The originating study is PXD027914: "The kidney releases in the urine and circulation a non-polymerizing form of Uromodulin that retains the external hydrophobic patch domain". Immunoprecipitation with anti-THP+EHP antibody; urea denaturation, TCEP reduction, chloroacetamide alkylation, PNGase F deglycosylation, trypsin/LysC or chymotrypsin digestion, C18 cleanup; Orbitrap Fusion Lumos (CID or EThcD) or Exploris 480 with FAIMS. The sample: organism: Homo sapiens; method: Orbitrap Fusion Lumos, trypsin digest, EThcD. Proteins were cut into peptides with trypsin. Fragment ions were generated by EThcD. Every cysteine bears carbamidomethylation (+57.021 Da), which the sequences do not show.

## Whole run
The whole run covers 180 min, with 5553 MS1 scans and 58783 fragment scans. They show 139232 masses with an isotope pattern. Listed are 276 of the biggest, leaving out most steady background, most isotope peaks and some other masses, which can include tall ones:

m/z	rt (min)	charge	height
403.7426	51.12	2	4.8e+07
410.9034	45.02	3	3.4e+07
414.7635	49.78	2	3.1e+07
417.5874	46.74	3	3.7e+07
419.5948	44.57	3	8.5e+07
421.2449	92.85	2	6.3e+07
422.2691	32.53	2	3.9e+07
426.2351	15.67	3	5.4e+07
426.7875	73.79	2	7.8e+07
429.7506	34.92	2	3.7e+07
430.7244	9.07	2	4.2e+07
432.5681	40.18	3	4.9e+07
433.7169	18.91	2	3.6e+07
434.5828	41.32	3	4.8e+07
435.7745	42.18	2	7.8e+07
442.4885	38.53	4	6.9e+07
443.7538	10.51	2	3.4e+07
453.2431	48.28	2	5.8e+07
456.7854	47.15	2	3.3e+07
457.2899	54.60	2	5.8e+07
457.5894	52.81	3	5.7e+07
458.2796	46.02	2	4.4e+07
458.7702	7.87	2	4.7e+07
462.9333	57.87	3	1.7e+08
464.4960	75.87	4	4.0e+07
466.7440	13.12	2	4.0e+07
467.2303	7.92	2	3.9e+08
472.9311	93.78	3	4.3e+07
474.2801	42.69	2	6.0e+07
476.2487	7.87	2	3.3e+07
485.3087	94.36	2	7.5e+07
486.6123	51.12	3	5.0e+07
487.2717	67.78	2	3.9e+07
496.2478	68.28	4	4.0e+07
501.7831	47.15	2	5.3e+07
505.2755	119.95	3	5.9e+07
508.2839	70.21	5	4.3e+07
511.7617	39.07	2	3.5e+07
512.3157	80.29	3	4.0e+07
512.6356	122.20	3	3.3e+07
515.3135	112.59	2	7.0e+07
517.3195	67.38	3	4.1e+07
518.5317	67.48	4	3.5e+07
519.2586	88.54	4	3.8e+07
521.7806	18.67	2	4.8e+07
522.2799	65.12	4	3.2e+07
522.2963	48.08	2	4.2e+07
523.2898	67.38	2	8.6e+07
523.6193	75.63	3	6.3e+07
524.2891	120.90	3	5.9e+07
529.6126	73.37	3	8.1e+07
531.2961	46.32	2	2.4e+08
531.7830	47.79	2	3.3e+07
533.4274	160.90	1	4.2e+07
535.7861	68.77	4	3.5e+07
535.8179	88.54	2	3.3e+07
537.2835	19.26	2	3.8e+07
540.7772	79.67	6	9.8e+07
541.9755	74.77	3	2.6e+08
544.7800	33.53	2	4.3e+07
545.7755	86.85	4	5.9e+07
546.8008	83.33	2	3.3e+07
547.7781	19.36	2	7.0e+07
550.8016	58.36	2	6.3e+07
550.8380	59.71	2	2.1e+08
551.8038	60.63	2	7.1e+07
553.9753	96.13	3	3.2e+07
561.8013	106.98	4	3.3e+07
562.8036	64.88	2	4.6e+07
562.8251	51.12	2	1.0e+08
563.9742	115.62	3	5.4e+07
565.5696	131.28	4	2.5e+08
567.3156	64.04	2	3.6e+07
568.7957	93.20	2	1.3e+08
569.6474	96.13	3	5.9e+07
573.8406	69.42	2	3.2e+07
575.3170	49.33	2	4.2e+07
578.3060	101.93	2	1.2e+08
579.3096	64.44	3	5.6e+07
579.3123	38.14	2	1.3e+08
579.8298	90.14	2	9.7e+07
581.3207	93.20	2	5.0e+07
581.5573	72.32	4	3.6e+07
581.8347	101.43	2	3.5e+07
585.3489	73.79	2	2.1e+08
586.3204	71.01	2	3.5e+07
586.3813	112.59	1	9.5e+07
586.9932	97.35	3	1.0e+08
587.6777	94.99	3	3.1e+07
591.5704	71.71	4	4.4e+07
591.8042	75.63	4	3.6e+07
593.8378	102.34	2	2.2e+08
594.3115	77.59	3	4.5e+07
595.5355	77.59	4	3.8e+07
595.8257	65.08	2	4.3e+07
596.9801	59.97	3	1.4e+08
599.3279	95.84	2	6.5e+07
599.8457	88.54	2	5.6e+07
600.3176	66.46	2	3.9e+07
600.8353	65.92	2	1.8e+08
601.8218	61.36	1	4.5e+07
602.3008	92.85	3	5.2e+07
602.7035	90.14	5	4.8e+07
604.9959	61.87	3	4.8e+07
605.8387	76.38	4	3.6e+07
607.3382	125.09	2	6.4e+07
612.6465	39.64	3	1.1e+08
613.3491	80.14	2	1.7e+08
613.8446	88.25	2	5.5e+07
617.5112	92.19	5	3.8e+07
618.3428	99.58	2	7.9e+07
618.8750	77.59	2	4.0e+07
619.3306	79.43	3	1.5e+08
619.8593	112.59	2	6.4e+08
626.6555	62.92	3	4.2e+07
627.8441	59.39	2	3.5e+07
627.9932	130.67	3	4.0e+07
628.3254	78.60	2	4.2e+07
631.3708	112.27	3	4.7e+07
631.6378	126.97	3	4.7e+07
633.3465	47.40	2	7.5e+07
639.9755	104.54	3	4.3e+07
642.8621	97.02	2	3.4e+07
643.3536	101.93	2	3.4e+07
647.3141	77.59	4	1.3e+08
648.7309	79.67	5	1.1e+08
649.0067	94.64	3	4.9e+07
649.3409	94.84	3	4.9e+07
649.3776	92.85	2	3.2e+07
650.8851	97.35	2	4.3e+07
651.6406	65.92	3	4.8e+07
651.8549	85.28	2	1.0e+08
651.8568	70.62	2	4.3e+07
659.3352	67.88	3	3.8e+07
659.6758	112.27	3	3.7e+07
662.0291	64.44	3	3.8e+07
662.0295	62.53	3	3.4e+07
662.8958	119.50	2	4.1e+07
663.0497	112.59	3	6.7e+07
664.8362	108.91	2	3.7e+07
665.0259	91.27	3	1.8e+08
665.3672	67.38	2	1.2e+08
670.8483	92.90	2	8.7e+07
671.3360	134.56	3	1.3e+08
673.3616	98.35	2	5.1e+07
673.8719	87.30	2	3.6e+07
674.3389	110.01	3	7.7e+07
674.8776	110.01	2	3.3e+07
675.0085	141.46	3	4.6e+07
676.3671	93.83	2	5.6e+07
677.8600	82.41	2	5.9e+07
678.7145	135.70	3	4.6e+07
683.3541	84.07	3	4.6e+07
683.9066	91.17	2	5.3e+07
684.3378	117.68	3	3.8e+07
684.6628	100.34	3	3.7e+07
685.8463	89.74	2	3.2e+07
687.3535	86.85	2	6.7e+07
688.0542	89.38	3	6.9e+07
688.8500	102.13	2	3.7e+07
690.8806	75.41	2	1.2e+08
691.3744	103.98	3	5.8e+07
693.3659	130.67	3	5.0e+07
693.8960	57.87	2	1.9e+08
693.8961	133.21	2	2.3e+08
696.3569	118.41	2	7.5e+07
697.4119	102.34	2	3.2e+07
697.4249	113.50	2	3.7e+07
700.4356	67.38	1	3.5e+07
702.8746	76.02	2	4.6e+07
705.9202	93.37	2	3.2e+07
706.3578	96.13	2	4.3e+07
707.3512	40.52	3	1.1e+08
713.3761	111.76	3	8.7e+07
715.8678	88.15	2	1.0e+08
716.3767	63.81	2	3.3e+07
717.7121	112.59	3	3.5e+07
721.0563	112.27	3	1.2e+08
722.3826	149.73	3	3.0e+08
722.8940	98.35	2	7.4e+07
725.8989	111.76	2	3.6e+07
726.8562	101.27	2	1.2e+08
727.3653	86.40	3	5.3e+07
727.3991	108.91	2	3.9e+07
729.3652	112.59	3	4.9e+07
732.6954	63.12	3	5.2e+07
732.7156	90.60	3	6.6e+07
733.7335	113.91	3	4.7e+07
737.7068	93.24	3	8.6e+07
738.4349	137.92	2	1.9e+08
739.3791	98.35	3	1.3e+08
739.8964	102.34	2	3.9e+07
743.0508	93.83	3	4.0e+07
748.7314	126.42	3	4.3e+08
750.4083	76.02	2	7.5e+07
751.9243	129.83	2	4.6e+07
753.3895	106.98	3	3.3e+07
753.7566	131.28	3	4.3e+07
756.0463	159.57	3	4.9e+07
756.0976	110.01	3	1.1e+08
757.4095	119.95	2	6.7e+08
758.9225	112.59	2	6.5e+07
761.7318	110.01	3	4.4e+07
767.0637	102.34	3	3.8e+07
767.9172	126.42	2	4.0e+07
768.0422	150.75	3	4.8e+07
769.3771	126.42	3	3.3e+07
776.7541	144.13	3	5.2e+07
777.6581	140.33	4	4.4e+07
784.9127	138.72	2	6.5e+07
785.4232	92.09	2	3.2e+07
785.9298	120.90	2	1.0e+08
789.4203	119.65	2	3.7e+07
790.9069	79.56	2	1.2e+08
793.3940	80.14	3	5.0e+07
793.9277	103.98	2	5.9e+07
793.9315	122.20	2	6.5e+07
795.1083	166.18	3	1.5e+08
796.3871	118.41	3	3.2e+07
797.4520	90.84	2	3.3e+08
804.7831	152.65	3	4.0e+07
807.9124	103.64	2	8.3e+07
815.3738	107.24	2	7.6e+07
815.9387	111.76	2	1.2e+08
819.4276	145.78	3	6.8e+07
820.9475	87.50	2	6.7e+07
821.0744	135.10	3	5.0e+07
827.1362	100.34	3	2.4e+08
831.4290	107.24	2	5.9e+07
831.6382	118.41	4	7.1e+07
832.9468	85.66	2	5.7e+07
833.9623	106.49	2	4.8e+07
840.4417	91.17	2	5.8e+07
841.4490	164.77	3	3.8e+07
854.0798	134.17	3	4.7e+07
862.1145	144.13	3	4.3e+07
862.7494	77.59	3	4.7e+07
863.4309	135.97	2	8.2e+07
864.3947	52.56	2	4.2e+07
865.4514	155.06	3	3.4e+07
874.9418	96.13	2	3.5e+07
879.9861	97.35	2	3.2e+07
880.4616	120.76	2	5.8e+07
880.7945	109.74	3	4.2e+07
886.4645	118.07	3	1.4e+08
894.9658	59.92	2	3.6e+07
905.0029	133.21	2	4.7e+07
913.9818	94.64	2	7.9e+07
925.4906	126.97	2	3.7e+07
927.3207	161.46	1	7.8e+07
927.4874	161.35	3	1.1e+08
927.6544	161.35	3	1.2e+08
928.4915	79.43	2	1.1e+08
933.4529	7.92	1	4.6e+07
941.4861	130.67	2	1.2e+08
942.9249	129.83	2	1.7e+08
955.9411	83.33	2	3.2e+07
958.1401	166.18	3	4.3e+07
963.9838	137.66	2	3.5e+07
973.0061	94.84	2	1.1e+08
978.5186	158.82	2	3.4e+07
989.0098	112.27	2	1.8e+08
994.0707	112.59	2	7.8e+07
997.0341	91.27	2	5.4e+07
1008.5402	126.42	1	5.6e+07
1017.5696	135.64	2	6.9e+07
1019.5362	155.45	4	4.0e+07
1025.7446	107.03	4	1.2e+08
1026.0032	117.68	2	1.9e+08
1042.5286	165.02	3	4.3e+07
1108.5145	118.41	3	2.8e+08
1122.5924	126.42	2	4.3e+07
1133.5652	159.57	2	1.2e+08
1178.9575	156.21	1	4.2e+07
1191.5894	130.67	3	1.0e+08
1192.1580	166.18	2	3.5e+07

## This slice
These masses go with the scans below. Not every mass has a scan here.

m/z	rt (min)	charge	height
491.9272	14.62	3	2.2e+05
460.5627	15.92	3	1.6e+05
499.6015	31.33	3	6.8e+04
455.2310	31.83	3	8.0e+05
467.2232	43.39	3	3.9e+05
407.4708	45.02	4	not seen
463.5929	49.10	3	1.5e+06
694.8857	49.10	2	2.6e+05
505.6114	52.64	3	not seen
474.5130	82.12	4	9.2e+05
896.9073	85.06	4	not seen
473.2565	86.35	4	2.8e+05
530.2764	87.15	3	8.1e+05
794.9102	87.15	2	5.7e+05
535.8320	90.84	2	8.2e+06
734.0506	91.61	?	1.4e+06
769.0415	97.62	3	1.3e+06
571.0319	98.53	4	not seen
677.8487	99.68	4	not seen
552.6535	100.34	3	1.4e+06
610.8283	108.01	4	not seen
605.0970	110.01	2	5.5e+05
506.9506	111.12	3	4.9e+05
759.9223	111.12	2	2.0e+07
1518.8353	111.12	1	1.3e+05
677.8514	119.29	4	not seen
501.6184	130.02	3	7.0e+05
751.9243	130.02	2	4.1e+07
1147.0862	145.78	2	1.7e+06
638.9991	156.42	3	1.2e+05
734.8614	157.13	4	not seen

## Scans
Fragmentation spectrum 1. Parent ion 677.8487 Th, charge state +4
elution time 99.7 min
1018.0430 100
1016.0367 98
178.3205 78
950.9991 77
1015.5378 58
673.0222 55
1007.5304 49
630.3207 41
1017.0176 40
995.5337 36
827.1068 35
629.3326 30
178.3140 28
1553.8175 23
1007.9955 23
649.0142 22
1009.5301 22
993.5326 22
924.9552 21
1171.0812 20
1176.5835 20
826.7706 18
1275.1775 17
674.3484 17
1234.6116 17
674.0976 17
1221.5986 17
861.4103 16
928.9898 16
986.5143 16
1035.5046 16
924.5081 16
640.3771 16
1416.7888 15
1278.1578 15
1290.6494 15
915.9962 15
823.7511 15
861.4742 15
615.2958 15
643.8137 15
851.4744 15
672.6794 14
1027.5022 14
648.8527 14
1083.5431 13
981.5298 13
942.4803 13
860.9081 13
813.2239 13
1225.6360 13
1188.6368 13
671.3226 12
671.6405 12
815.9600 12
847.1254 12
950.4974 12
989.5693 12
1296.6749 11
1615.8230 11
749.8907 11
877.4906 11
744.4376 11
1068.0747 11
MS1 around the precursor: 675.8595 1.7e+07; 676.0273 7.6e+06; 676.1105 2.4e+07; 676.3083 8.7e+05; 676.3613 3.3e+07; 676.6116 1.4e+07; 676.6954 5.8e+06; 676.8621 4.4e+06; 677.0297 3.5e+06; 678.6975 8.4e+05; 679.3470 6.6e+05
What it could be:
#1 LHTAISDLEVENHDEKGFLWNLK (strong, 90%)
Identified fragments: {"640.3771": "c6", "860.9081": "c15 2+", "861.4103": "c15 2+ iso1", "861.4742": "z7", "877.4906": "y7", "924.9552": "c16 2+", "989.5693": "z8", "1035.5046": "z17 2+", "1083.5431": "c19 2+", "1171.0812": "z20 2+", "1176.5835": "c20 2+", "1221.5986": "z21 2+", "1225.6360": "c11"}

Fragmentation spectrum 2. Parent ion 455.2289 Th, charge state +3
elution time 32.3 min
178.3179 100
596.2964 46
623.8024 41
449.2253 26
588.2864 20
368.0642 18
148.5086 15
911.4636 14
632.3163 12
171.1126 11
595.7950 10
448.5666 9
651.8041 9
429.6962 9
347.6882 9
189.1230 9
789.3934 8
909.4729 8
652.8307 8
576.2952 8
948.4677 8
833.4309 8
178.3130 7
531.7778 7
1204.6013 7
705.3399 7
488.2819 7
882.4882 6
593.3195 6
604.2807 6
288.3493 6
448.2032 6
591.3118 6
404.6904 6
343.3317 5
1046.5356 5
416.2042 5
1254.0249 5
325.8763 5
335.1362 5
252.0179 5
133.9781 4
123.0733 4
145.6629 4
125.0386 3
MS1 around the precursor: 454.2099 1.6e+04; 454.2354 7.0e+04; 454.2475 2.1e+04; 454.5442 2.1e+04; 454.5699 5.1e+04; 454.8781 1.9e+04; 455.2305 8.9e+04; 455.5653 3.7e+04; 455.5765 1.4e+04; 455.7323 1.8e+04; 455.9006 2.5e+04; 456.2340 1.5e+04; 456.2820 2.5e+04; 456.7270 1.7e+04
What it could be:
#1 ATEEKEKDLMAV (very strong, 99%)
Identified fragments: {"171.1126": "y2-H2O", "189.1230": "y2", "448.2032": "c4", "449.2253": "prec-H2O 3+", "531.7778": "y9 2+", "576.2952": "c5", "588.2864": "b10 2+", "596.2964": "y10 2+", "623.8024": "b11 2+", "632.3163": "c11 2+", "705.3399": "c6", "789.3934": "z7", "833.4309": "c7", "948.4677": "c8", "1046.5356": "z9"}

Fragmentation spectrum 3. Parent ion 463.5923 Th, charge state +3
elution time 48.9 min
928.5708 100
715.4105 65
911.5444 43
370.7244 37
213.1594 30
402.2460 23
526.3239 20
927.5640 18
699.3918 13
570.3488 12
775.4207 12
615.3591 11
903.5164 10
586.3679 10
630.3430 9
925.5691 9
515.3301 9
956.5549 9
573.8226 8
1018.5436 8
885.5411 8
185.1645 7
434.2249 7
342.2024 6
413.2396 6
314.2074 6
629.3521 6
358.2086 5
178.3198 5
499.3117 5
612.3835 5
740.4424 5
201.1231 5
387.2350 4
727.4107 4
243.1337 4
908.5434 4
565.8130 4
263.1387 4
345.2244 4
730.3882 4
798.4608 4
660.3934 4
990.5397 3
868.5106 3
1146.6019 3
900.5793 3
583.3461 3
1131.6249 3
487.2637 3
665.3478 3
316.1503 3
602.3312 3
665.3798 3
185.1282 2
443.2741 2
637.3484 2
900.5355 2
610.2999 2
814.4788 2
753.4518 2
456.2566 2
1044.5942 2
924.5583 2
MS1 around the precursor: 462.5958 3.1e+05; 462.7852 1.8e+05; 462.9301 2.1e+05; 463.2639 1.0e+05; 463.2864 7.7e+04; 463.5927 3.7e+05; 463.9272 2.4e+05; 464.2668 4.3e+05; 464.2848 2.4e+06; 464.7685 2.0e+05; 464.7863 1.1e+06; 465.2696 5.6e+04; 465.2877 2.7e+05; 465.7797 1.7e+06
What it could be:
#1 LESSLLDKDQLK (very strong, 99%)
Identified fragments: {"243.1337": "b2", "434.2249": "c4", "487.2637": "z4", "565.8130": "z10 2+", "573.8226": "y10 2+", "615.3591": "z5", "630.3430": "c11 2+", "660.3934": "c6", "730.3882": "z6", "775.4207": "c7", "903.5164": "c8", "956.5549": "z8", "1018.5436": "c9", "1044.5942": "z9+H", "1131.6249": "z10+H", "1146.6019": "c10"}
Likely also present: LSDPGIGLR (2+), giving b2 201.1231, b3 316.1503, y3 345.2244, y5 515.3301, y6 612.3835, y7 727.4107

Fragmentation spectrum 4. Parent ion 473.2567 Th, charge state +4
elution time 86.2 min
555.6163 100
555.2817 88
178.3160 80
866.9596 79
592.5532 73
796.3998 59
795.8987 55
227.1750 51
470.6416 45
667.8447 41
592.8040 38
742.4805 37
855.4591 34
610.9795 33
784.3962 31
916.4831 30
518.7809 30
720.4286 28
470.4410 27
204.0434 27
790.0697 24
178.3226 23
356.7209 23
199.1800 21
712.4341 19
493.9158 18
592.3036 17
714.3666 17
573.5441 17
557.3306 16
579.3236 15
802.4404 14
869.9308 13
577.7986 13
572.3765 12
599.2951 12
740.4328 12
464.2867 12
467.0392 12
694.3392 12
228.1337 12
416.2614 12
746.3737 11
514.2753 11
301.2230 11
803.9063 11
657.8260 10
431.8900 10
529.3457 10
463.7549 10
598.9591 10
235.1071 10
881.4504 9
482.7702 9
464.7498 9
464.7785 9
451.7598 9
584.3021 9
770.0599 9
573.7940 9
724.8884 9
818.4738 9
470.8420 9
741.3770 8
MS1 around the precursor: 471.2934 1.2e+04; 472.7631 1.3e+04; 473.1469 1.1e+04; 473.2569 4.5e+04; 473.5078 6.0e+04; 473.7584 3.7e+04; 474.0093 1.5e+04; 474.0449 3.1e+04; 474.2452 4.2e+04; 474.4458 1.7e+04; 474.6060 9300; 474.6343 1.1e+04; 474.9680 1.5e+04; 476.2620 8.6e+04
What it could be:
#1 LLGYIYDREGHLVWR (very strong, 99%)
Identified fragments: {"199.1800": "a2", "227.1750": "b2", "301.2230": "c3", "464.2867": "c4", "518.7809": "z8 2+", "555.2817": "y13 3+", "555.6163": "y13 3+ iso1", "557.3306": "z4", "584.3021": "y9 2+", "657.8260": "z10 2+", "667.8447": "c11 2+", "714.3666": "z11 2+", "740.4328": "c6", "795.8987": "z12 2+", "796.3998": "z12 2+ iso1", "803.9063": "y12 2+", "855.4591": "c7", "866.9596": "c14 2+"}

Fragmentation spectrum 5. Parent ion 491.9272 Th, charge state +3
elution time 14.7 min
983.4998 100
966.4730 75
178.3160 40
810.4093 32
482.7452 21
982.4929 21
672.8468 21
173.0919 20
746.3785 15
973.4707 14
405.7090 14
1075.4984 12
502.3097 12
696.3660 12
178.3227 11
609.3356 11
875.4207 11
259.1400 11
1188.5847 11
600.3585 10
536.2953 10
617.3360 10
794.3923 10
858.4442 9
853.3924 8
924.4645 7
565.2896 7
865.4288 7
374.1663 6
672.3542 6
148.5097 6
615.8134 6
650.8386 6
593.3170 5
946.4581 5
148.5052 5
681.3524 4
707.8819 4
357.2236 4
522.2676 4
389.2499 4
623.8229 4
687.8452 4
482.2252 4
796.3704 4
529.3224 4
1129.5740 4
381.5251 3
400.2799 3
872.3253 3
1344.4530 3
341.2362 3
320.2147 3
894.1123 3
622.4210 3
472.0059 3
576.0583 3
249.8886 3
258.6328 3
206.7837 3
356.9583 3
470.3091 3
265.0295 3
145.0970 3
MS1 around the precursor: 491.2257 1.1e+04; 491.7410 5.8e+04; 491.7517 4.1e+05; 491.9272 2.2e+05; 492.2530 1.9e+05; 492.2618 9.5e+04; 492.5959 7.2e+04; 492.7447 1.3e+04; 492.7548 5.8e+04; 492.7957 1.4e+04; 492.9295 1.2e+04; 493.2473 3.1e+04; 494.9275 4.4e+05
What it could be:
#1 NLTRDEEAELRK (very strong, 99%)
Identified fragments: {"400.2799": "z3", "502.3097": "c4", "529.3224": "z4", "565.2896": "z9 2+", "600.3585": "z5", "615.8134": "z10 2+", "617.3360": "c5", "623.8229": "y10 2+", "672.3542": "z11 2+", "672.8468": "c11 2+", "746.3785": "c6", "858.4442": "z7", "875.4207": "c7", "946.4581": "c8", "973.4707": "z8", "1075.4984": "c9", "1129.5740": "z9", "1188.5847": "c10"}
Likely also present: TANSGYLTR (2+), giving b2 173.0919, b4 374.1663, y3 389.2499, y5 609.3356, y6 696.3660, y7 810.4093

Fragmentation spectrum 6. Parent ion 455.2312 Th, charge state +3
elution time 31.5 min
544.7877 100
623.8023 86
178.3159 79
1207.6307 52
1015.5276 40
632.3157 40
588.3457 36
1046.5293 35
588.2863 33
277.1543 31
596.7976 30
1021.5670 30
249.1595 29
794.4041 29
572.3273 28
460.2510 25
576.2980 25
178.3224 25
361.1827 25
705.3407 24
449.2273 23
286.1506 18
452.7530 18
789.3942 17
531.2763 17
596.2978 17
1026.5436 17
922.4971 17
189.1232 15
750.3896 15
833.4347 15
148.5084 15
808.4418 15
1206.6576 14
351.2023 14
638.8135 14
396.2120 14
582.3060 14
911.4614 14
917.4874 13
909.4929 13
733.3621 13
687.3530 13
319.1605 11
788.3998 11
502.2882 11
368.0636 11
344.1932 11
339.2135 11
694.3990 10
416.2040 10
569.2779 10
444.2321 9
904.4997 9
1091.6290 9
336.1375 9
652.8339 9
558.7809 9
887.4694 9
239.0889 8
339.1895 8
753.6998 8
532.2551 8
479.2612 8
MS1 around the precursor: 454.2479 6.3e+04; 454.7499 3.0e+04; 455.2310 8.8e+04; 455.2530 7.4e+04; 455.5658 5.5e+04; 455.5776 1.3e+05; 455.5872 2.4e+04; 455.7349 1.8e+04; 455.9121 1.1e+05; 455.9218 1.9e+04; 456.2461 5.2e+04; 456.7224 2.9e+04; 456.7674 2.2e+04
The same precursor as scan 2. Recurring here: that scan's c5, c6, c7, c11 2+, y2, y10 2+, z7 and z9.
What it could be:
#1 ATEEKEKDLMAV (very strong, 99%)
Identified fragments: {"189.1232": "y2", "319.1605": "c3", "449.2273": "prec-H2O 3+", "531.2763": "c9 2+", "532.2551": "z5", "576.2980": "c5", "588.2863": "b10 2+", "596.2978": "y10 2+", "596.7976": "c10 2+", "623.8023": "b11 2+", "632.3157": "c11 2+", "638.8135": "z11 2+", "705.3407": "c6", "789.3942": "z7", "833.4347": "c7", "917.4874": "z8", "1046.5293": "z9"}

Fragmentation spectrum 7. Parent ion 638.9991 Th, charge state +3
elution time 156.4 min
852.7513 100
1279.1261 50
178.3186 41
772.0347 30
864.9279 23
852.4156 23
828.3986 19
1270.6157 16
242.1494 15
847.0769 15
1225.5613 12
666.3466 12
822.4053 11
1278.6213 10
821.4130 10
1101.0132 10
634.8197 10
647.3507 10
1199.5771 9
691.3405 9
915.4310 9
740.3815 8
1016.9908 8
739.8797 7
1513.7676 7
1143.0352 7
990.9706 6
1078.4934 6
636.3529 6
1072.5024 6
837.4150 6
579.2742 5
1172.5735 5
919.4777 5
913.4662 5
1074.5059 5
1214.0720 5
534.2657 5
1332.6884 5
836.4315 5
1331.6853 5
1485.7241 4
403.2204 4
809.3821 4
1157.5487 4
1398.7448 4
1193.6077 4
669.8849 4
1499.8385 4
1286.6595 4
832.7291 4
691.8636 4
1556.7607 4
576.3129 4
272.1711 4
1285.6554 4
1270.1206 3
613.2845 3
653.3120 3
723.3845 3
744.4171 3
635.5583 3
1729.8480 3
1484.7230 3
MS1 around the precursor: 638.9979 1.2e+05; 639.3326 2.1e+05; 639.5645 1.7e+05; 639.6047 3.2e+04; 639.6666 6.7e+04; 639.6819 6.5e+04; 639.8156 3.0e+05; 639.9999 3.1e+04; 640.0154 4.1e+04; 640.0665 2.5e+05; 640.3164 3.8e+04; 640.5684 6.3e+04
What it could be:
#1 MIVAGFSAYSQILDFPR (strong, 90%)
Identified fragments: {"272.1711": "y2", "403.2204": "z3", "534.2657": "y4", "636.3529": "c6", "647.3507": "y5", "723.3845": "c7", "744.4171": "z6", "1172.5735": "c11", "1193.6077": "z10", "1285.6554": "c12", "1286.6595": "c12 iso1", "1398.7448": "c13", "1484.7230": "z13", "1485.7241": "z13+H", "1513.7676": "c14", "1556.7607": "z14+H"}

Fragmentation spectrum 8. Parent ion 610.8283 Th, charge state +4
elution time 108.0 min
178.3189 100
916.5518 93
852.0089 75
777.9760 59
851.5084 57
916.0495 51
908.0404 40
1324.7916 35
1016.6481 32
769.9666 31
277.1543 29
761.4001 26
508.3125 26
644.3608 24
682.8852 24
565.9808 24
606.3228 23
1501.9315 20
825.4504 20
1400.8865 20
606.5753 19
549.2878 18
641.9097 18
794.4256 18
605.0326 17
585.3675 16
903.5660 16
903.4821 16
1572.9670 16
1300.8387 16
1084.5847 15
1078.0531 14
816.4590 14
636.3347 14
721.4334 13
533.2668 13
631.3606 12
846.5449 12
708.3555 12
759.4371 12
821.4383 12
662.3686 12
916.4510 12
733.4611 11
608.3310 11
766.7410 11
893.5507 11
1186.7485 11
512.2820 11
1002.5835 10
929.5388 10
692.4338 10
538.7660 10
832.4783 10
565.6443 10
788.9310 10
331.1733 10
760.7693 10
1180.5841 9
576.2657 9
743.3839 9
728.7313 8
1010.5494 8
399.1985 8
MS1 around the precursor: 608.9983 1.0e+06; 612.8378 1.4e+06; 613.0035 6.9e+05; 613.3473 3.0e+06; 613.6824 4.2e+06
What it could be:
#1 AADFTLTAGDLSNATLATFAGKRK (strong, 90%)
Identified fragments: {"606.3228": "prec-H2O 4+", "606.5753": "prec-H2O 4+ iso1", "631.3606": "z12 2+", "636.3347": "c6", "682.8852": "y13 2+", "761.4001": "z22 3+", "766.7410": "y22 3+", "788.9310": "z15 2+", "825.4504": "y16 2+", "903.4821": "z18 2+", "1010.5494": "z20 2+", "1078.0531": "c22 2+", "1180.5841": "c12"}

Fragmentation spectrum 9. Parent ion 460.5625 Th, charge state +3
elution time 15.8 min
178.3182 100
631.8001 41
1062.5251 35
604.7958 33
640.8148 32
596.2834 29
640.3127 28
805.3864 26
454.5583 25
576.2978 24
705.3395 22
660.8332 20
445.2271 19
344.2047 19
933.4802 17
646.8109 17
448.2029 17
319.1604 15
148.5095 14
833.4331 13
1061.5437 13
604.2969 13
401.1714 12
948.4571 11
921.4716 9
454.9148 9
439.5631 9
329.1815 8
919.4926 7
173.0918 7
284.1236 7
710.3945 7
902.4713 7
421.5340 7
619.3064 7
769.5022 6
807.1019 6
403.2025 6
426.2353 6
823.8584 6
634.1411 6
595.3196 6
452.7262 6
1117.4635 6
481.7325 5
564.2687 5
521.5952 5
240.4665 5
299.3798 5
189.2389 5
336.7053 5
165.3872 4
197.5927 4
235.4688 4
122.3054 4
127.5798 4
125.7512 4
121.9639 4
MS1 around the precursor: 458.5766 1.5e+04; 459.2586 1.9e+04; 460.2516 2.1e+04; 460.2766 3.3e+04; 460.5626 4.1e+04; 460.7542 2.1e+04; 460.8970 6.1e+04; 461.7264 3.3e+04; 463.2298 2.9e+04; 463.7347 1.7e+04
Against scan 6, this peptide measures about 15.99 Da heavier. The peaks in common include that scan's c3, c5, c6 and c7. Moved by the same mass, divided by the ion's charge: that scan's b10 2+ to 596.2834, b11 2+ to 631.8001, c10 2+ to 604.7958, c11 2+ to 640.3127, y10 2+ to 604.2969.
What it could be:
#1 ATEEKEKDLM[Oxidation]AV (very strong, 99%)
Identified fragments: {"173.0918": "b2", "284.1236": "b3-H2O", "319.1604": "c3", "403.2025": "y10 3+", "448.2029": "c4", "454.5583": "prec-H2O 3+", "564.2687": "y5", "576.2978": "c5", "596.2834": "b10 2+", "604.2969": "y10 2+", "604.7958": "c10 2+", "631.8001": "b11 2+", "640.3127": "c11 2+", "640.8148": "c11 2+ iso1", "646.8109": "z11 2+", "705.3395": "c6", "805.3864": "z7", "833.4331": "c7", "933.4802": "z8", "948.4571": "c8", "1061.5437": "c9", "1062.5251": "z9"}

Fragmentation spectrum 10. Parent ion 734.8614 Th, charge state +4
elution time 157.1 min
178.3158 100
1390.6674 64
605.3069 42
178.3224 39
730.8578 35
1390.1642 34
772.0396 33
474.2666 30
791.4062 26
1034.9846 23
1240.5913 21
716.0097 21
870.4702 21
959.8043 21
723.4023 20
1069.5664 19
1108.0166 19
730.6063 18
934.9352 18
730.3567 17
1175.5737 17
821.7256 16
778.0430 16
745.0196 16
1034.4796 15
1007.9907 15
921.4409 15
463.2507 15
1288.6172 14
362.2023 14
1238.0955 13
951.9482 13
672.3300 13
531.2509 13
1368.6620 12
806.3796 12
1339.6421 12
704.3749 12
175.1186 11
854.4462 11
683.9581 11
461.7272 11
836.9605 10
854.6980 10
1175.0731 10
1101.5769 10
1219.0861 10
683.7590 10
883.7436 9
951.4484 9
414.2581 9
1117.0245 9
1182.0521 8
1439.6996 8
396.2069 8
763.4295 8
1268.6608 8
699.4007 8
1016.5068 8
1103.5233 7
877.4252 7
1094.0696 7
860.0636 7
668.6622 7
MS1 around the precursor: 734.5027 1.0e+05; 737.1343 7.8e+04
What it could be:
#1 KDTTIFFQADKGVDYGDLMSVMDALR (very strong, 99%)
Identified fragments: {"175.1186": "y1", "362.2023": "c3", "396.2069": "y7 2+", "461.7272": "y8 2+", "463.2507": "c4", "474.2666": "y4", "605.3069": "y5", "672.3300": "b18 3+", "704.3749": "y6", "716.0097": "b19 3+", "723.4023": "c6", "730.3567": "prec-H2O 4+", "730.6063": "prec-NH3 4+", "730.8578": "prec-NH3 4+ iso1", "745.0196": "b20 3+", "778.0430": "b21 3+", "791.4062": "y7", "821.7256": "b22 3+", "860.0636": "b23 3+", "870.4702": "c7", "877.4252": "z16 2+", "883.7436": "b24 3+", "921.4409": "b25 3+", "934.9352": "z17 2+", "951.4484": "b17 2+", "951.9482": "b17 2+ iso1", "1007.9907": "b18 2+", "1016.5068": "c18 2+", "1034.4796": "z19 2+", "1034.9846": "z19 2+ iso1", "1069.5664": "c9", "1108.0166": "z20 2+", "1117.0245": "b20 2+", "1175.0731": "c21 2+", "1175.5737": "c21 2+ iso1", "1238.0955": "z22 2+", "1240.5913": "c22 2+", "1288.6172": "z23 2+", "1390.1642": "c25 2+", "1390.6674": "c25 2+ iso1"}

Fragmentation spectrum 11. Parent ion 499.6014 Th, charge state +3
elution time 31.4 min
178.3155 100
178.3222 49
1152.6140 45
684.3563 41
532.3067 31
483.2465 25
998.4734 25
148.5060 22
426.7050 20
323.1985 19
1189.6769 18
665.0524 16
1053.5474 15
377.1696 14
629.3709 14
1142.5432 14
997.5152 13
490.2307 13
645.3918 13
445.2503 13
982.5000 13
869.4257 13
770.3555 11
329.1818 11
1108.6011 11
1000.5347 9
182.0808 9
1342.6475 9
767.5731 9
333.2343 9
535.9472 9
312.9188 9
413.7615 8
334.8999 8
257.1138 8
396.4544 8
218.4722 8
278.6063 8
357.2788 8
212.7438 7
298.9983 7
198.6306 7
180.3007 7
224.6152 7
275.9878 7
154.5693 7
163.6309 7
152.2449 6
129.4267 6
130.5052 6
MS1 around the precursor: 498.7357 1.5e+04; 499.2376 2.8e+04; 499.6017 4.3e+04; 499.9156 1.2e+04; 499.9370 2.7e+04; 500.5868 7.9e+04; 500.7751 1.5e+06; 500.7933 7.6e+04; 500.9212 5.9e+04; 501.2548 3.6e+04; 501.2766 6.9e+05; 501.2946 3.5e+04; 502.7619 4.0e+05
What it could be:
#1 GSM[Oxidation]HPVQVIAVTGGK (very strong, 99%)
Identified fragments: {"323.1985": "y7 2+", "329.1818": "internal-AVTG", "377.1696": "b7 2+", "426.7050": "b8 2+", "445.2503": "z5", "483.2465": "b9 2+", "532.3067": "y6", "629.3709": "z7", "645.3918": "y7", "684.3563": "c14 2+", "770.3555": "c7", "869.4257": "c8", "1053.5474": "c10", "1152.6140": "c11", "1189.6769": "z12"}

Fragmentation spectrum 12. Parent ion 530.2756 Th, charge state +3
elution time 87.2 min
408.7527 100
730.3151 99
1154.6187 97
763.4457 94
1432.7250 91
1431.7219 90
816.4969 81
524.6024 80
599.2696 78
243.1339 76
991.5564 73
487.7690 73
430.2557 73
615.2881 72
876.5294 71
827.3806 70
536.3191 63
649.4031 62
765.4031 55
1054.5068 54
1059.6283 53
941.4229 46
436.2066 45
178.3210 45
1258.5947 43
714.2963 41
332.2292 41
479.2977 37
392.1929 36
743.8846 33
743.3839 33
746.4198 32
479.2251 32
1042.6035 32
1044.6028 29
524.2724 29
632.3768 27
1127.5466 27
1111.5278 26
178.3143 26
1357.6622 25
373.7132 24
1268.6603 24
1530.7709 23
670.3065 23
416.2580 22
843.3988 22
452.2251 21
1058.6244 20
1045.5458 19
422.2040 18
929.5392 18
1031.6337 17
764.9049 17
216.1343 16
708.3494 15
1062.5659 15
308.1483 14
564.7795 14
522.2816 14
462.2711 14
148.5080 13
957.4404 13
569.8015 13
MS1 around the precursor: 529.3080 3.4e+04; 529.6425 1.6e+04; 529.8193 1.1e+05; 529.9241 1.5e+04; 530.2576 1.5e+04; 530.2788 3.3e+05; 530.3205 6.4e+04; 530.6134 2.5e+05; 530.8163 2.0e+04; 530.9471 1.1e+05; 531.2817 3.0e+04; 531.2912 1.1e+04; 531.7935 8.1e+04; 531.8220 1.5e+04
What it could be:
#1 SKVFGLNLDYNYR (very strong, 99%)
Identified fragments: {"216.1343": "b2", "308.1483": "y4 2+", "332.2292": "c3", "373.7132": "b7 2+", "422.2040": "y6 2+", "430.2557": "b8 2+", "436.2066": "z3", "452.2251": "y3", "462.2711": "b4", "479.2251": "y7 2+", "479.2977": "c4", "487.7690": "b9 2+", "524.2724": "prec-H2O 3+", "524.6024": "prec-NH3 3+", "536.3191": "c5", "599.2696": "z4", "615.2881": "y4", "632.3768": "b6", "649.4031": "c6", "714.2963": "z5", "730.3151": "y5", "743.3839": "z12 2+", "743.8846": "z12 2+ iso1", "746.4198": "b7", "763.4457": "c7", "827.3806": "z6", "843.3988": "y6", "876.5294": "c8", "941.4229": "z7", "957.4404": "y7", "991.5564": "c9", "1054.5068": "z8", "1111.5278": "z9", "1127.5466": "y9", "1154.6187": "c10", "1258.5947": "z10", "1268.6603": "c11", "1357.6622": "z11", "1431.7219": "c12", "1432.7250": "c12 iso1"}

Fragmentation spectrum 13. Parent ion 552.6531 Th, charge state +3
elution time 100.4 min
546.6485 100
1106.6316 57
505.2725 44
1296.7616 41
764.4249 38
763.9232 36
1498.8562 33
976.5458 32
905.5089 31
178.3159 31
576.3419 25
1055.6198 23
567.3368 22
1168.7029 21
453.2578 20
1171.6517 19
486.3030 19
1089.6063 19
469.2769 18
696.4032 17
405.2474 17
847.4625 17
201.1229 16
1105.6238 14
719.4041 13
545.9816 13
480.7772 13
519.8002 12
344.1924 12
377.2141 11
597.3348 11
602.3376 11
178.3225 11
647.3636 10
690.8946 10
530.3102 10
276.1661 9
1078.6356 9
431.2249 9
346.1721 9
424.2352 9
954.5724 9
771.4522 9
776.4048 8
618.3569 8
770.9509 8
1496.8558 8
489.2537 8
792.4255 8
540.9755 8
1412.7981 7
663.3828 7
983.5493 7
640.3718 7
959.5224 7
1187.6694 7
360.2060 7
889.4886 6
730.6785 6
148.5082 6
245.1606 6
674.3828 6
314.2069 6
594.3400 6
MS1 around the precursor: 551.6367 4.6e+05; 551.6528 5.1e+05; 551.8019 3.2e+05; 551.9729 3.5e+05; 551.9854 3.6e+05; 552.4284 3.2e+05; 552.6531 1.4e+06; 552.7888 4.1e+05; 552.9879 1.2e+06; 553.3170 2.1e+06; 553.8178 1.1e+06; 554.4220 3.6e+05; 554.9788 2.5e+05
What it could be:
#1 INQLQVLQTLQTTR (very strong, 99%)
Identified fragments: {"245.1606": "c2", "276.1661": "y2", "360.2060": "y6 2+", "377.2141": "y3", "424.2352": "y7 2+", "469.2769": "b4", "480.7772": "y8 2+", "486.3030": "c4", "489.2537": "z4", "505.2725": "y4", "530.3102": "y9 2+", "546.6485": "prec-H2O 3+", "594.3400": "y10 2+", "597.3348": "b5", "602.3376": "z5", "618.3569": "y5", "696.4032": "b6", "719.4041": "y6", "763.9232": "z13 2+", "764.4249": "z13 2+ iso1", "847.4625": "y7", "954.5724": "c8", "1055.6198": "c9", "1168.7029": "c10", "1171.6517": "z10", "1187.6694": "y10", "1296.7616": "c11", "1412.7981": "z12", "1498.8562": "c13"}

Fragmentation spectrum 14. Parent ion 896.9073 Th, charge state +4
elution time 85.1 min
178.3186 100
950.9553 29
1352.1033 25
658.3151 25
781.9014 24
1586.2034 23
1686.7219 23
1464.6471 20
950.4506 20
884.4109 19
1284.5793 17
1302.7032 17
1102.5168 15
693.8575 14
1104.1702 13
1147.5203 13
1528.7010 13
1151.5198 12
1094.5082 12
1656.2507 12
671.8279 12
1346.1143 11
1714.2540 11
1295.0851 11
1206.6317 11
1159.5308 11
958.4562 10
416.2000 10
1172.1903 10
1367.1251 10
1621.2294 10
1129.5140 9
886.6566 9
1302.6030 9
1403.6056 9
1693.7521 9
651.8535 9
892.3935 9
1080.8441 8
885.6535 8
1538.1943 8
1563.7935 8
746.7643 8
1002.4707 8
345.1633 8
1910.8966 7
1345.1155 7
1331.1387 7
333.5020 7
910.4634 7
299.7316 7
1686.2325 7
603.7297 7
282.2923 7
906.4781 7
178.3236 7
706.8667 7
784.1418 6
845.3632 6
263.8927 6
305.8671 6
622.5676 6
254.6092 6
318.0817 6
What it could be:
#1 [Acetyl]-SERPEEPNQASDAESLLPIDEHVEEGHDAEGR (strong, 90%)
Identified fragments: {"345.1633": "z3", "416.2000": "z4", "658.3151": "c5", "884.4109": "c7", "892.3935": "prec-H2O 4+", "950.4506": "z17 2+", "950.9553": "z17 2+ iso1", "958.4562": "y17 2+", "1104.1702": "z30 3+", "1151.5198": "z21 2+", "1159.5308": "y21 2+", "1284.5793": "c11", "1302.6030": "y24 2+", "1464.6471": "z27 2+", "1621.2294": "c29 2+", "1686.7219": "c15", "1714.2540": "c31 2+"}

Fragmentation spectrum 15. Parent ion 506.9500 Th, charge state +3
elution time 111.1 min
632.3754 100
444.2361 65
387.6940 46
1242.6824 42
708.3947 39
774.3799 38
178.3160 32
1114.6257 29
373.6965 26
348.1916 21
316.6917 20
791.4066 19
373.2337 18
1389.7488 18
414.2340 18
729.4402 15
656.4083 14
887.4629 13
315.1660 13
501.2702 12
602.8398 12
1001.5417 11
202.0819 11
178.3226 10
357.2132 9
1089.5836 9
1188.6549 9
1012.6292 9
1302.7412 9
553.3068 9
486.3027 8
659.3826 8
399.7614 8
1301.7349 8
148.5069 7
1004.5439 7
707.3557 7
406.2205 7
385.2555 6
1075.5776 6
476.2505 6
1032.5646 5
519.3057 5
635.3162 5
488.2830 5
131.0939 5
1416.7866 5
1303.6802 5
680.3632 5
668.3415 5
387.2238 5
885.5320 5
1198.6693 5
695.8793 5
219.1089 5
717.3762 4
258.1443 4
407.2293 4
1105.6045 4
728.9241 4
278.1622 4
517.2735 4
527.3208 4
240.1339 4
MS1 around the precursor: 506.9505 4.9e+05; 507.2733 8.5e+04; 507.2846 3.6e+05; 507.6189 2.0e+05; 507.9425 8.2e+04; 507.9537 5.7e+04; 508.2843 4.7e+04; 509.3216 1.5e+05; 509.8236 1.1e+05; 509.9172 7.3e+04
What it could be:
#1 SNLVGM[Oxidation]GVLPLQFK (very strong, 99%)
Identified fragments: {"131.0939": "z1", "202.0819": "b2", "219.1089": "c2", "278.1622": "z2", "315.1660": "b3", "316.6917": "y5 2+", "373.2337": "y6 2+", "406.2205": "z3", "407.2293": "z3+H", "414.2340": "b4", "488.2830": "c5", "501.2702": "prec-NH3 3+", "519.3057": "z4", "553.3068": "y10 2+", "602.8398": "y11 2+", "632.3754": "y5", "635.3162": "c6", "659.3826": "y12 2+", "708.3947": "z13 2+", "729.4402": "z6", "774.3799": "b8", "791.4066": "c8", "885.5320": "z8", "887.4629": "b9", "1001.5417": "c10", "1032.5646": "z9", "1089.5836": "z10", "1105.6045": "y10", "1114.6257": "c11", "1188.6549": "z11", "1242.6824": "c12", "1301.7349": "z12", "1302.7412": "z12+H", "1389.7488": "c13", "1416.7866": "z13+H"}

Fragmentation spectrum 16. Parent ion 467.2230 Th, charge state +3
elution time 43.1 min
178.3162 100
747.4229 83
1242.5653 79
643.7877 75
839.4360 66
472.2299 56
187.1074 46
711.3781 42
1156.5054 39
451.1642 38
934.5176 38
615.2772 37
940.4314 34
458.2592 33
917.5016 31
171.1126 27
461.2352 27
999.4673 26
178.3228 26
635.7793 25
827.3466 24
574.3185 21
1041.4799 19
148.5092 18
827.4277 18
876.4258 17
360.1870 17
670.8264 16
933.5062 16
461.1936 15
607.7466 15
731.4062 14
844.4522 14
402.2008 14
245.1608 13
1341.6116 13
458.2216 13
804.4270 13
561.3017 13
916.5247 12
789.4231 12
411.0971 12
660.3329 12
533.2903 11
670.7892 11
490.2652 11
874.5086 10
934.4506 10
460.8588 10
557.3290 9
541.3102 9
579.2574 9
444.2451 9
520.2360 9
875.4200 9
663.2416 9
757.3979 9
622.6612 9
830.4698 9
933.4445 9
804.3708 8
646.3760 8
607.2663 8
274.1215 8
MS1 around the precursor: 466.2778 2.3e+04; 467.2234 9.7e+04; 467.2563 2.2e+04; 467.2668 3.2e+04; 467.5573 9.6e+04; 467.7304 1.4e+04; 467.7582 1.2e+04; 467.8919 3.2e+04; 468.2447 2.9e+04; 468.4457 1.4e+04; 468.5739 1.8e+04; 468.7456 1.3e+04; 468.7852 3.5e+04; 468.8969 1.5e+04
What it could be:
#1 LGGDTLHQCWGR (very strong, 99%)
Identified fragments: {"171.1126": "b2", "245.1608": "c3", "360.1870": "c4", "402.2008": "z3", "461.2352": "c5", "574.3185": "c6", "607.2663": "z10 2+", "615.2772": "y10 2+", "635.7793": "z11 2+", "643.7877": "y11 2+", "711.3781": "c7", "827.3466": "z6", "839.4360": "c8", "940.4314": "z7", "999.4673": "c9", "1041.4799": "z8", "1156.5054": "z9", "1242.5653": "c11"}

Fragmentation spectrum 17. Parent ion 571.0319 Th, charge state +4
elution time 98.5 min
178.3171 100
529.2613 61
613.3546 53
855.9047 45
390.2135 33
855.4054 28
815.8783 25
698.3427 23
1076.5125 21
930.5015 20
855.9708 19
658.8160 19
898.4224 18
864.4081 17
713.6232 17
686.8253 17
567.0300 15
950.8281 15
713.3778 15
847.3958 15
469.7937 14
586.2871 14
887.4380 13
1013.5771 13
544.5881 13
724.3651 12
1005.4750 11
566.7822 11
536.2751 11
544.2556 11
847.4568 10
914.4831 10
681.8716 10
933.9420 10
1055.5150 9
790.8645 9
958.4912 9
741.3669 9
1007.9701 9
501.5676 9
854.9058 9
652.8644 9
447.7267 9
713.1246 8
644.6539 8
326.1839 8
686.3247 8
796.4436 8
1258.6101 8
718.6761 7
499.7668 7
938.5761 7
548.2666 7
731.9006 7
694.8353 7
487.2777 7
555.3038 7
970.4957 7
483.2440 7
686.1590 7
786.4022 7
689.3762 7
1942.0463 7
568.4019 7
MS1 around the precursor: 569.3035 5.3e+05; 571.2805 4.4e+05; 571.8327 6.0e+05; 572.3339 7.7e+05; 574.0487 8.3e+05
What it could be:
#1 LHWTMDEKSLHPTDSAWVK (very strong, 98%)
Identified fragments: {"487.2777": "z4", "555.3038": "c4", "698.3427": "c11 2+", "741.3669": "z13 2+", "854.9058": "c14 2+", "864.4081": "z15 2+", "887.4380": "z8", "898.4224": "c15 2+", "933.9420": "c16 2+", "1007.9701": "z17 2+", "1076.5125": "c18 2+", "1258.6101": "c10"}

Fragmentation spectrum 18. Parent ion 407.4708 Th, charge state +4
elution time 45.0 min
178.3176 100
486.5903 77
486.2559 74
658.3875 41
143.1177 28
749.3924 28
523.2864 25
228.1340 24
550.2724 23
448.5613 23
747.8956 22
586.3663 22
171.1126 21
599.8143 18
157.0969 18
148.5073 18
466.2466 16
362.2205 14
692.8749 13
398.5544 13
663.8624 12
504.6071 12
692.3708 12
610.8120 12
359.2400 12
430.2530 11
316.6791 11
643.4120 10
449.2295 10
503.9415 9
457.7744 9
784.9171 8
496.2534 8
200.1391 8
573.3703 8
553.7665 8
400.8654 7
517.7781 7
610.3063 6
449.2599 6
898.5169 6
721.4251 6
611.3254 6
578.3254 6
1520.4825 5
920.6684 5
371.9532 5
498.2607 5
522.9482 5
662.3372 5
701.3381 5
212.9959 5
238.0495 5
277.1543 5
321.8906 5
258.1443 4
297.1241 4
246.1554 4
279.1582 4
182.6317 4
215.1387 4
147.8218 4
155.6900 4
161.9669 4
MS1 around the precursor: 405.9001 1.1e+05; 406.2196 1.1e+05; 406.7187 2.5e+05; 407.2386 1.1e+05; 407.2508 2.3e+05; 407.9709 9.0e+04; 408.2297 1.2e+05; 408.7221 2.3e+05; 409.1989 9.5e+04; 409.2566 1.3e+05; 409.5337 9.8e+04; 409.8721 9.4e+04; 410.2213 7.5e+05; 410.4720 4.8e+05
What it could be:
#1 GLLVERPDDWKGNK (strong, 90%)
Identified fragments: {"143.1177": "a2", "171.1126": "b2", "316.6791": "y5 2+", "430.2530": "z4", "448.5613": "y11 3+", "449.2599": "c8 2+", "486.2559": "y12 3+", "486.5903": "y12 3+ iso1", "498.2607": "b9 2+", "550.2724": "z9 2+", "599.8143": "c10 2+", "663.8624": "c11 2+", "692.3708": "c12 2+", "692.8749": "c12 2+ iso1", "749.3924": "c13 2+"}

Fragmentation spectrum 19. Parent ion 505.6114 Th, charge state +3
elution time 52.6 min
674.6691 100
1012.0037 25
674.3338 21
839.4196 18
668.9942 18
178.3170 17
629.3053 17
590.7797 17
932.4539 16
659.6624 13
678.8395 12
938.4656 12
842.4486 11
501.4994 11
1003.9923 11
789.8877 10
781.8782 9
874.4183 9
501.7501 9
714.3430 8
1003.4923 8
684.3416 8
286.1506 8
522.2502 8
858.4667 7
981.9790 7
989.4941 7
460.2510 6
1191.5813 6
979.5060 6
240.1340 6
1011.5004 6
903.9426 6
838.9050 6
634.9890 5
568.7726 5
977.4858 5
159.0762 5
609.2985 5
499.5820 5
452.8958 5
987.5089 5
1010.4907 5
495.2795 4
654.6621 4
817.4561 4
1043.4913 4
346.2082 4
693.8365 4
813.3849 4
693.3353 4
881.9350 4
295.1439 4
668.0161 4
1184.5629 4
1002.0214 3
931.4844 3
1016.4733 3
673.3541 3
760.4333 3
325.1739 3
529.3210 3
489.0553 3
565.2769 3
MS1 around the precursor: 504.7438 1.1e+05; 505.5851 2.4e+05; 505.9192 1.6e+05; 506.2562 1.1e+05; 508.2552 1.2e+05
What it could be: unidentified

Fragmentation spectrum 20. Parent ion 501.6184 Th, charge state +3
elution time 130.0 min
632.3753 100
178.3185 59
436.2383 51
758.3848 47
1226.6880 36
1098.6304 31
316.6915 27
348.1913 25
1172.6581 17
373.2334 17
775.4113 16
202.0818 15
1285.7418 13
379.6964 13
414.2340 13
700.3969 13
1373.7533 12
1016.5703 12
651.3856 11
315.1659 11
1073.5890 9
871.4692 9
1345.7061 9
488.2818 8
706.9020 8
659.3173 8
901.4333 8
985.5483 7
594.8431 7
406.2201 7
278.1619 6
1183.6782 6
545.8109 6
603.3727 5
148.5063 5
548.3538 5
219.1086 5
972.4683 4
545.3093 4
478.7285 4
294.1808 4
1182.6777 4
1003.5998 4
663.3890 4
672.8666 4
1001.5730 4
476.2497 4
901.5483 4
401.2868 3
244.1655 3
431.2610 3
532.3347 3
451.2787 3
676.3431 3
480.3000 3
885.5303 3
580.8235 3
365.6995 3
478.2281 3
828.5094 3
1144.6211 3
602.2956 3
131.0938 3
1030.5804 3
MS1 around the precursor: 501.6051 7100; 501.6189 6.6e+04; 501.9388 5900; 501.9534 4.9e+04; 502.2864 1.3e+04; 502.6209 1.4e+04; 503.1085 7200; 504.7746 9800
Relative to scan 15, this peptide measures about 15.99 Da lighter. Shared peaks include scan 15's c5, y5, y5 2+, y6 2+, z1, z2, z3 and z8. Shifted by that mass: scan 15's b8 to 758.3848, b9 to 871.4692, c8 to 775.4113, c10 to 985.5483, c11 to 1098.6304.
What it could be:
#1 SNLVGMGVLPLQFK (very strong, 99%)
Identified fragments: {"131.0938": "z1", "202.0818": "b2", "219.1086": "c2", "278.1619": "z2", "294.1808": "y2", "315.1659": "b3", "316.6915": "y5 2+", "373.2334": "y6 2+", "406.2201": "z3", "414.2340": "b4", "431.2610": "c4", "451.2787": "y8 2+", "488.2818": "c5", "545.3093": "y10 2+", "594.8431": "y11 2+", "602.2956": "b6", "632.3753": "y5", "651.3856": "y12 2+", "659.3173": "b7", "676.3431": "c7", "700.3969": "z13 2+", "758.3848": "b8", "775.4113": "c8", "828.5094": "z7", "871.4692": "b9", "885.5303": "z8", "901.5483": "y8", "985.5483": "c10", "1016.5703": "z9", "1073.5890": "z10", "1098.6304": "c11", "1172.6581": "z11", "1226.6880": "c12", "1285.7418": "z12", "1373.7533": "c13"}

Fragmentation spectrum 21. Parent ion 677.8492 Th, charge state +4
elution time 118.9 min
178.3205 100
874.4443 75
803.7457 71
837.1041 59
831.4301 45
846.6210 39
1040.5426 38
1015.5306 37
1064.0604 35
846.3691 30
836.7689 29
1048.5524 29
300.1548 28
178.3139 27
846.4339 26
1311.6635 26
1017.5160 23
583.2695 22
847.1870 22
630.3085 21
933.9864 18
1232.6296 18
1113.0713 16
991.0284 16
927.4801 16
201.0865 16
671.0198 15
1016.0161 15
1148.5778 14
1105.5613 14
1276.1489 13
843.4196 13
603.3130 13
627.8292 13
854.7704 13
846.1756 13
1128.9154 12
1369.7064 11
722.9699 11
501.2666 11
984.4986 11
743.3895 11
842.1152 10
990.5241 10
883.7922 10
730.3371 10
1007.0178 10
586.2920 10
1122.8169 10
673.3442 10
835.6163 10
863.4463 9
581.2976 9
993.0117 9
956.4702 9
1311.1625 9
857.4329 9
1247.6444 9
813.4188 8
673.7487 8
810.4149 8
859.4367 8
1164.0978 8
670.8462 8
What it could be:
#1 AEVPSELGGQRLDQVAAQLFAEHSR (very strong, 99%)
Identified fragments: {"201.0865": "b2", "300.1548": "b3", "501.2666": "c5", "583.2695": "z5", "627.8292": "y23 4+", "630.3085": "c6", "670.8462": "z12 2+", "673.3442": "prec-H2O 4+", "730.3371": "z6", "743.3895": "c7", "803.7457": "y22 3+", "831.4301": "z23 3+", "836.7689": "y23 3+", "837.1041": "y23 3+ iso1", "843.4196": "z7", "857.4329": "c9", "859.4367": "y7", "874.4443": "z24 3+", "933.9864": "c18 2+", "990.5241": "c19 2+", "991.0284": "c19 2+ iso1", "1040.5426": "z19 2+", "1048.5524": "y19 2+", "1064.0604": "c20 2+", "1113.0713": "y20 2+", "1148.5778": "z21 2+", "1164.0978": "c22 2+", "1232.6296": "c23 2+", "1276.1489": "c24 2+", "1311.1625": "z24 2+", "1311.6635": "z24 2+ iso1", "1369.7064": "c13"}

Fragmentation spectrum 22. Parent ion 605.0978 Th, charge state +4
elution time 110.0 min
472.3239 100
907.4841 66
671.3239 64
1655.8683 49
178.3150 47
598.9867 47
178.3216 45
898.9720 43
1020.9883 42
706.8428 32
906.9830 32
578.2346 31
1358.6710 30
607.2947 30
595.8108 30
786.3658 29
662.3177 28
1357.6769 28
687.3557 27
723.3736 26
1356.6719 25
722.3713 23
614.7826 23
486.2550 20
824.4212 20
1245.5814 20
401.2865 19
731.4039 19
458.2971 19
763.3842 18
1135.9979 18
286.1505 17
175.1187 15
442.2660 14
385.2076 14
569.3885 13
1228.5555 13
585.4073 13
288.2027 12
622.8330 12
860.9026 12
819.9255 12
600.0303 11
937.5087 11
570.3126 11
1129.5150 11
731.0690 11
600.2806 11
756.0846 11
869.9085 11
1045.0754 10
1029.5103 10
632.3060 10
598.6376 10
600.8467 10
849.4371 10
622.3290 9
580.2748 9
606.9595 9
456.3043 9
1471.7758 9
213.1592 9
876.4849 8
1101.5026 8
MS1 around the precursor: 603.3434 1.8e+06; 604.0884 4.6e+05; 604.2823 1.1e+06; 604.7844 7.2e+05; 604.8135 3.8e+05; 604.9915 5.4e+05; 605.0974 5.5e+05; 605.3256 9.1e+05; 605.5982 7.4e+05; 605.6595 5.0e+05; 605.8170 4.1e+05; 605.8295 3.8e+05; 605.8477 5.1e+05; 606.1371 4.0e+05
What it could be: no peptide assigned
Seems to contain ions of: VLVEEPSEEDTIAILR (3+), giving y1 175.1187, b2 213.1592, y2 288.2027, y3 401.2865, y4 472.3239, b5 570.3126, y5 585.4073, b11 1228.5555

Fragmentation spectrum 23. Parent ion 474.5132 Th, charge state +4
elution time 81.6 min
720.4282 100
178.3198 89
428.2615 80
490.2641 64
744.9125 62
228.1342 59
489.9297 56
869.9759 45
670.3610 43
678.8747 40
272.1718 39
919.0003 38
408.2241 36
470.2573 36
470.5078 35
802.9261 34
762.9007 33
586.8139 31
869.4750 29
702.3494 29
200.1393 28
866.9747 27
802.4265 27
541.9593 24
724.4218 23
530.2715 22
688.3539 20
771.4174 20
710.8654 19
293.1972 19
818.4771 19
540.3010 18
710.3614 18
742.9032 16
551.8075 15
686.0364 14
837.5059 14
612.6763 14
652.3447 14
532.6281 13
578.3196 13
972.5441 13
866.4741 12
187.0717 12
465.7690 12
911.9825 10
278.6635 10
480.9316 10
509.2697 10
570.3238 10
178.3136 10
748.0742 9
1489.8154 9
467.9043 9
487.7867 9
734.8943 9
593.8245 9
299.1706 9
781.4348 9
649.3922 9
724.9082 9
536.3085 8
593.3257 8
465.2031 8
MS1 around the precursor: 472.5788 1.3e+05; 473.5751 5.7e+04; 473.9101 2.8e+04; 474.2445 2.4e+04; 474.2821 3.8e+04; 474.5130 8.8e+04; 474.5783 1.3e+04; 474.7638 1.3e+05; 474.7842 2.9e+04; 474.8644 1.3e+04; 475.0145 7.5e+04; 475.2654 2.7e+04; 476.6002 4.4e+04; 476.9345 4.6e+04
What it could be:
#1 FKDFPNGVHIALQGVPR (very strong, 99%)
Identified fragments: {"272.1718": "y2", "278.6635": "y5 2+", "293.1972": "c2", "299.1706": "internal-LQG", "408.2241": "c3", "428.2615": "y4", "470.2573": "prec-NH3 4+", "470.5078": "prec-NH3 4+ iso1", "487.7867": "z9 2+", "489.9297": "b13 3+", "490.2641": "b13 3+ iso1", "530.2715": "c9 2+", "540.3010": "z5", "541.9593": "b15 3+", "586.8139": "c10 2+", "652.3447": "c5", "670.3610": "b12 2+", "678.8747": "c12 2+", "724.4218": "z7", "742.9032": "c13 2+", "744.9125": "z14 2+", "762.9007": "b14 2+", "771.4174": "c14 2+", "802.4265": "z15 2+", "802.9261": "z15 2+ iso1", "837.5059": "z8", "866.4741": "z16 2+", "869.4750": "c16 2+", "869.9759": "c16 2+ iso1"}

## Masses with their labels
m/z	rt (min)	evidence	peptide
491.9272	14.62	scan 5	NLTRDEEAELRK
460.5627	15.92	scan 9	ATEEKEKDLM[Oxidation]AV
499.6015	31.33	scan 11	GSM[Oxidation]HPVQVIAVTGGK
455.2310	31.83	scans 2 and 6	ATEEKEKDLMAV
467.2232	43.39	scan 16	LGGDTLHQCWGR
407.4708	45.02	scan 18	GLLVERPDDWKGNK
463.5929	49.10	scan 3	LESSLLDKDQLK
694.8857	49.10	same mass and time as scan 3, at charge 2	LESSLLDKDQLK
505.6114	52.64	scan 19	unknown
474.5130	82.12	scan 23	FKDFPNGVHIALQGVPR
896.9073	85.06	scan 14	[Acetyl]-SERPEEPNQASDAESLLPIDEHVEEGHDAEGR
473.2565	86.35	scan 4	LLGYIYDREGHLVWR
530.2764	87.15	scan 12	SKVFGLNLDYNYR
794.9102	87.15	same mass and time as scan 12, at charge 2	SKVFGLNLDYNYR
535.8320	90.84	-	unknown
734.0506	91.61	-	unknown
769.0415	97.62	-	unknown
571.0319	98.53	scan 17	LHWTMDEKSLHPTDSAWVK
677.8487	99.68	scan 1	LHTAISDLEVENHDEKGFLWNLK
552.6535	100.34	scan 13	INQLQVLQTLQTTR
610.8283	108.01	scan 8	AADFTLTAGDLSNATLATFAGKRK
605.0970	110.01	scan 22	unknown
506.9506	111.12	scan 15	SNLVGM[Oxidation]GVLPLQFK
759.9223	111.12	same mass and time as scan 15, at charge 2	SNLVGM[Oxidation]GVLPLQFK
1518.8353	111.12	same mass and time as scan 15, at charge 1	SNLVGM[Oxidation]GVLPLQFK
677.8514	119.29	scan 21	AEVPSELGGQRLDQVAAQLFAEHSR
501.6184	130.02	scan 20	SNLVGMGVLPLQFK
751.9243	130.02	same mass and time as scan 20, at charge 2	SNLVGMGVLPLQFK
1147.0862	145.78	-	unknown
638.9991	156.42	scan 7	MIVAGFSAYSQILDFPR
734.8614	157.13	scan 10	KDTTIFFQADKGVDYGDLMSVMDALR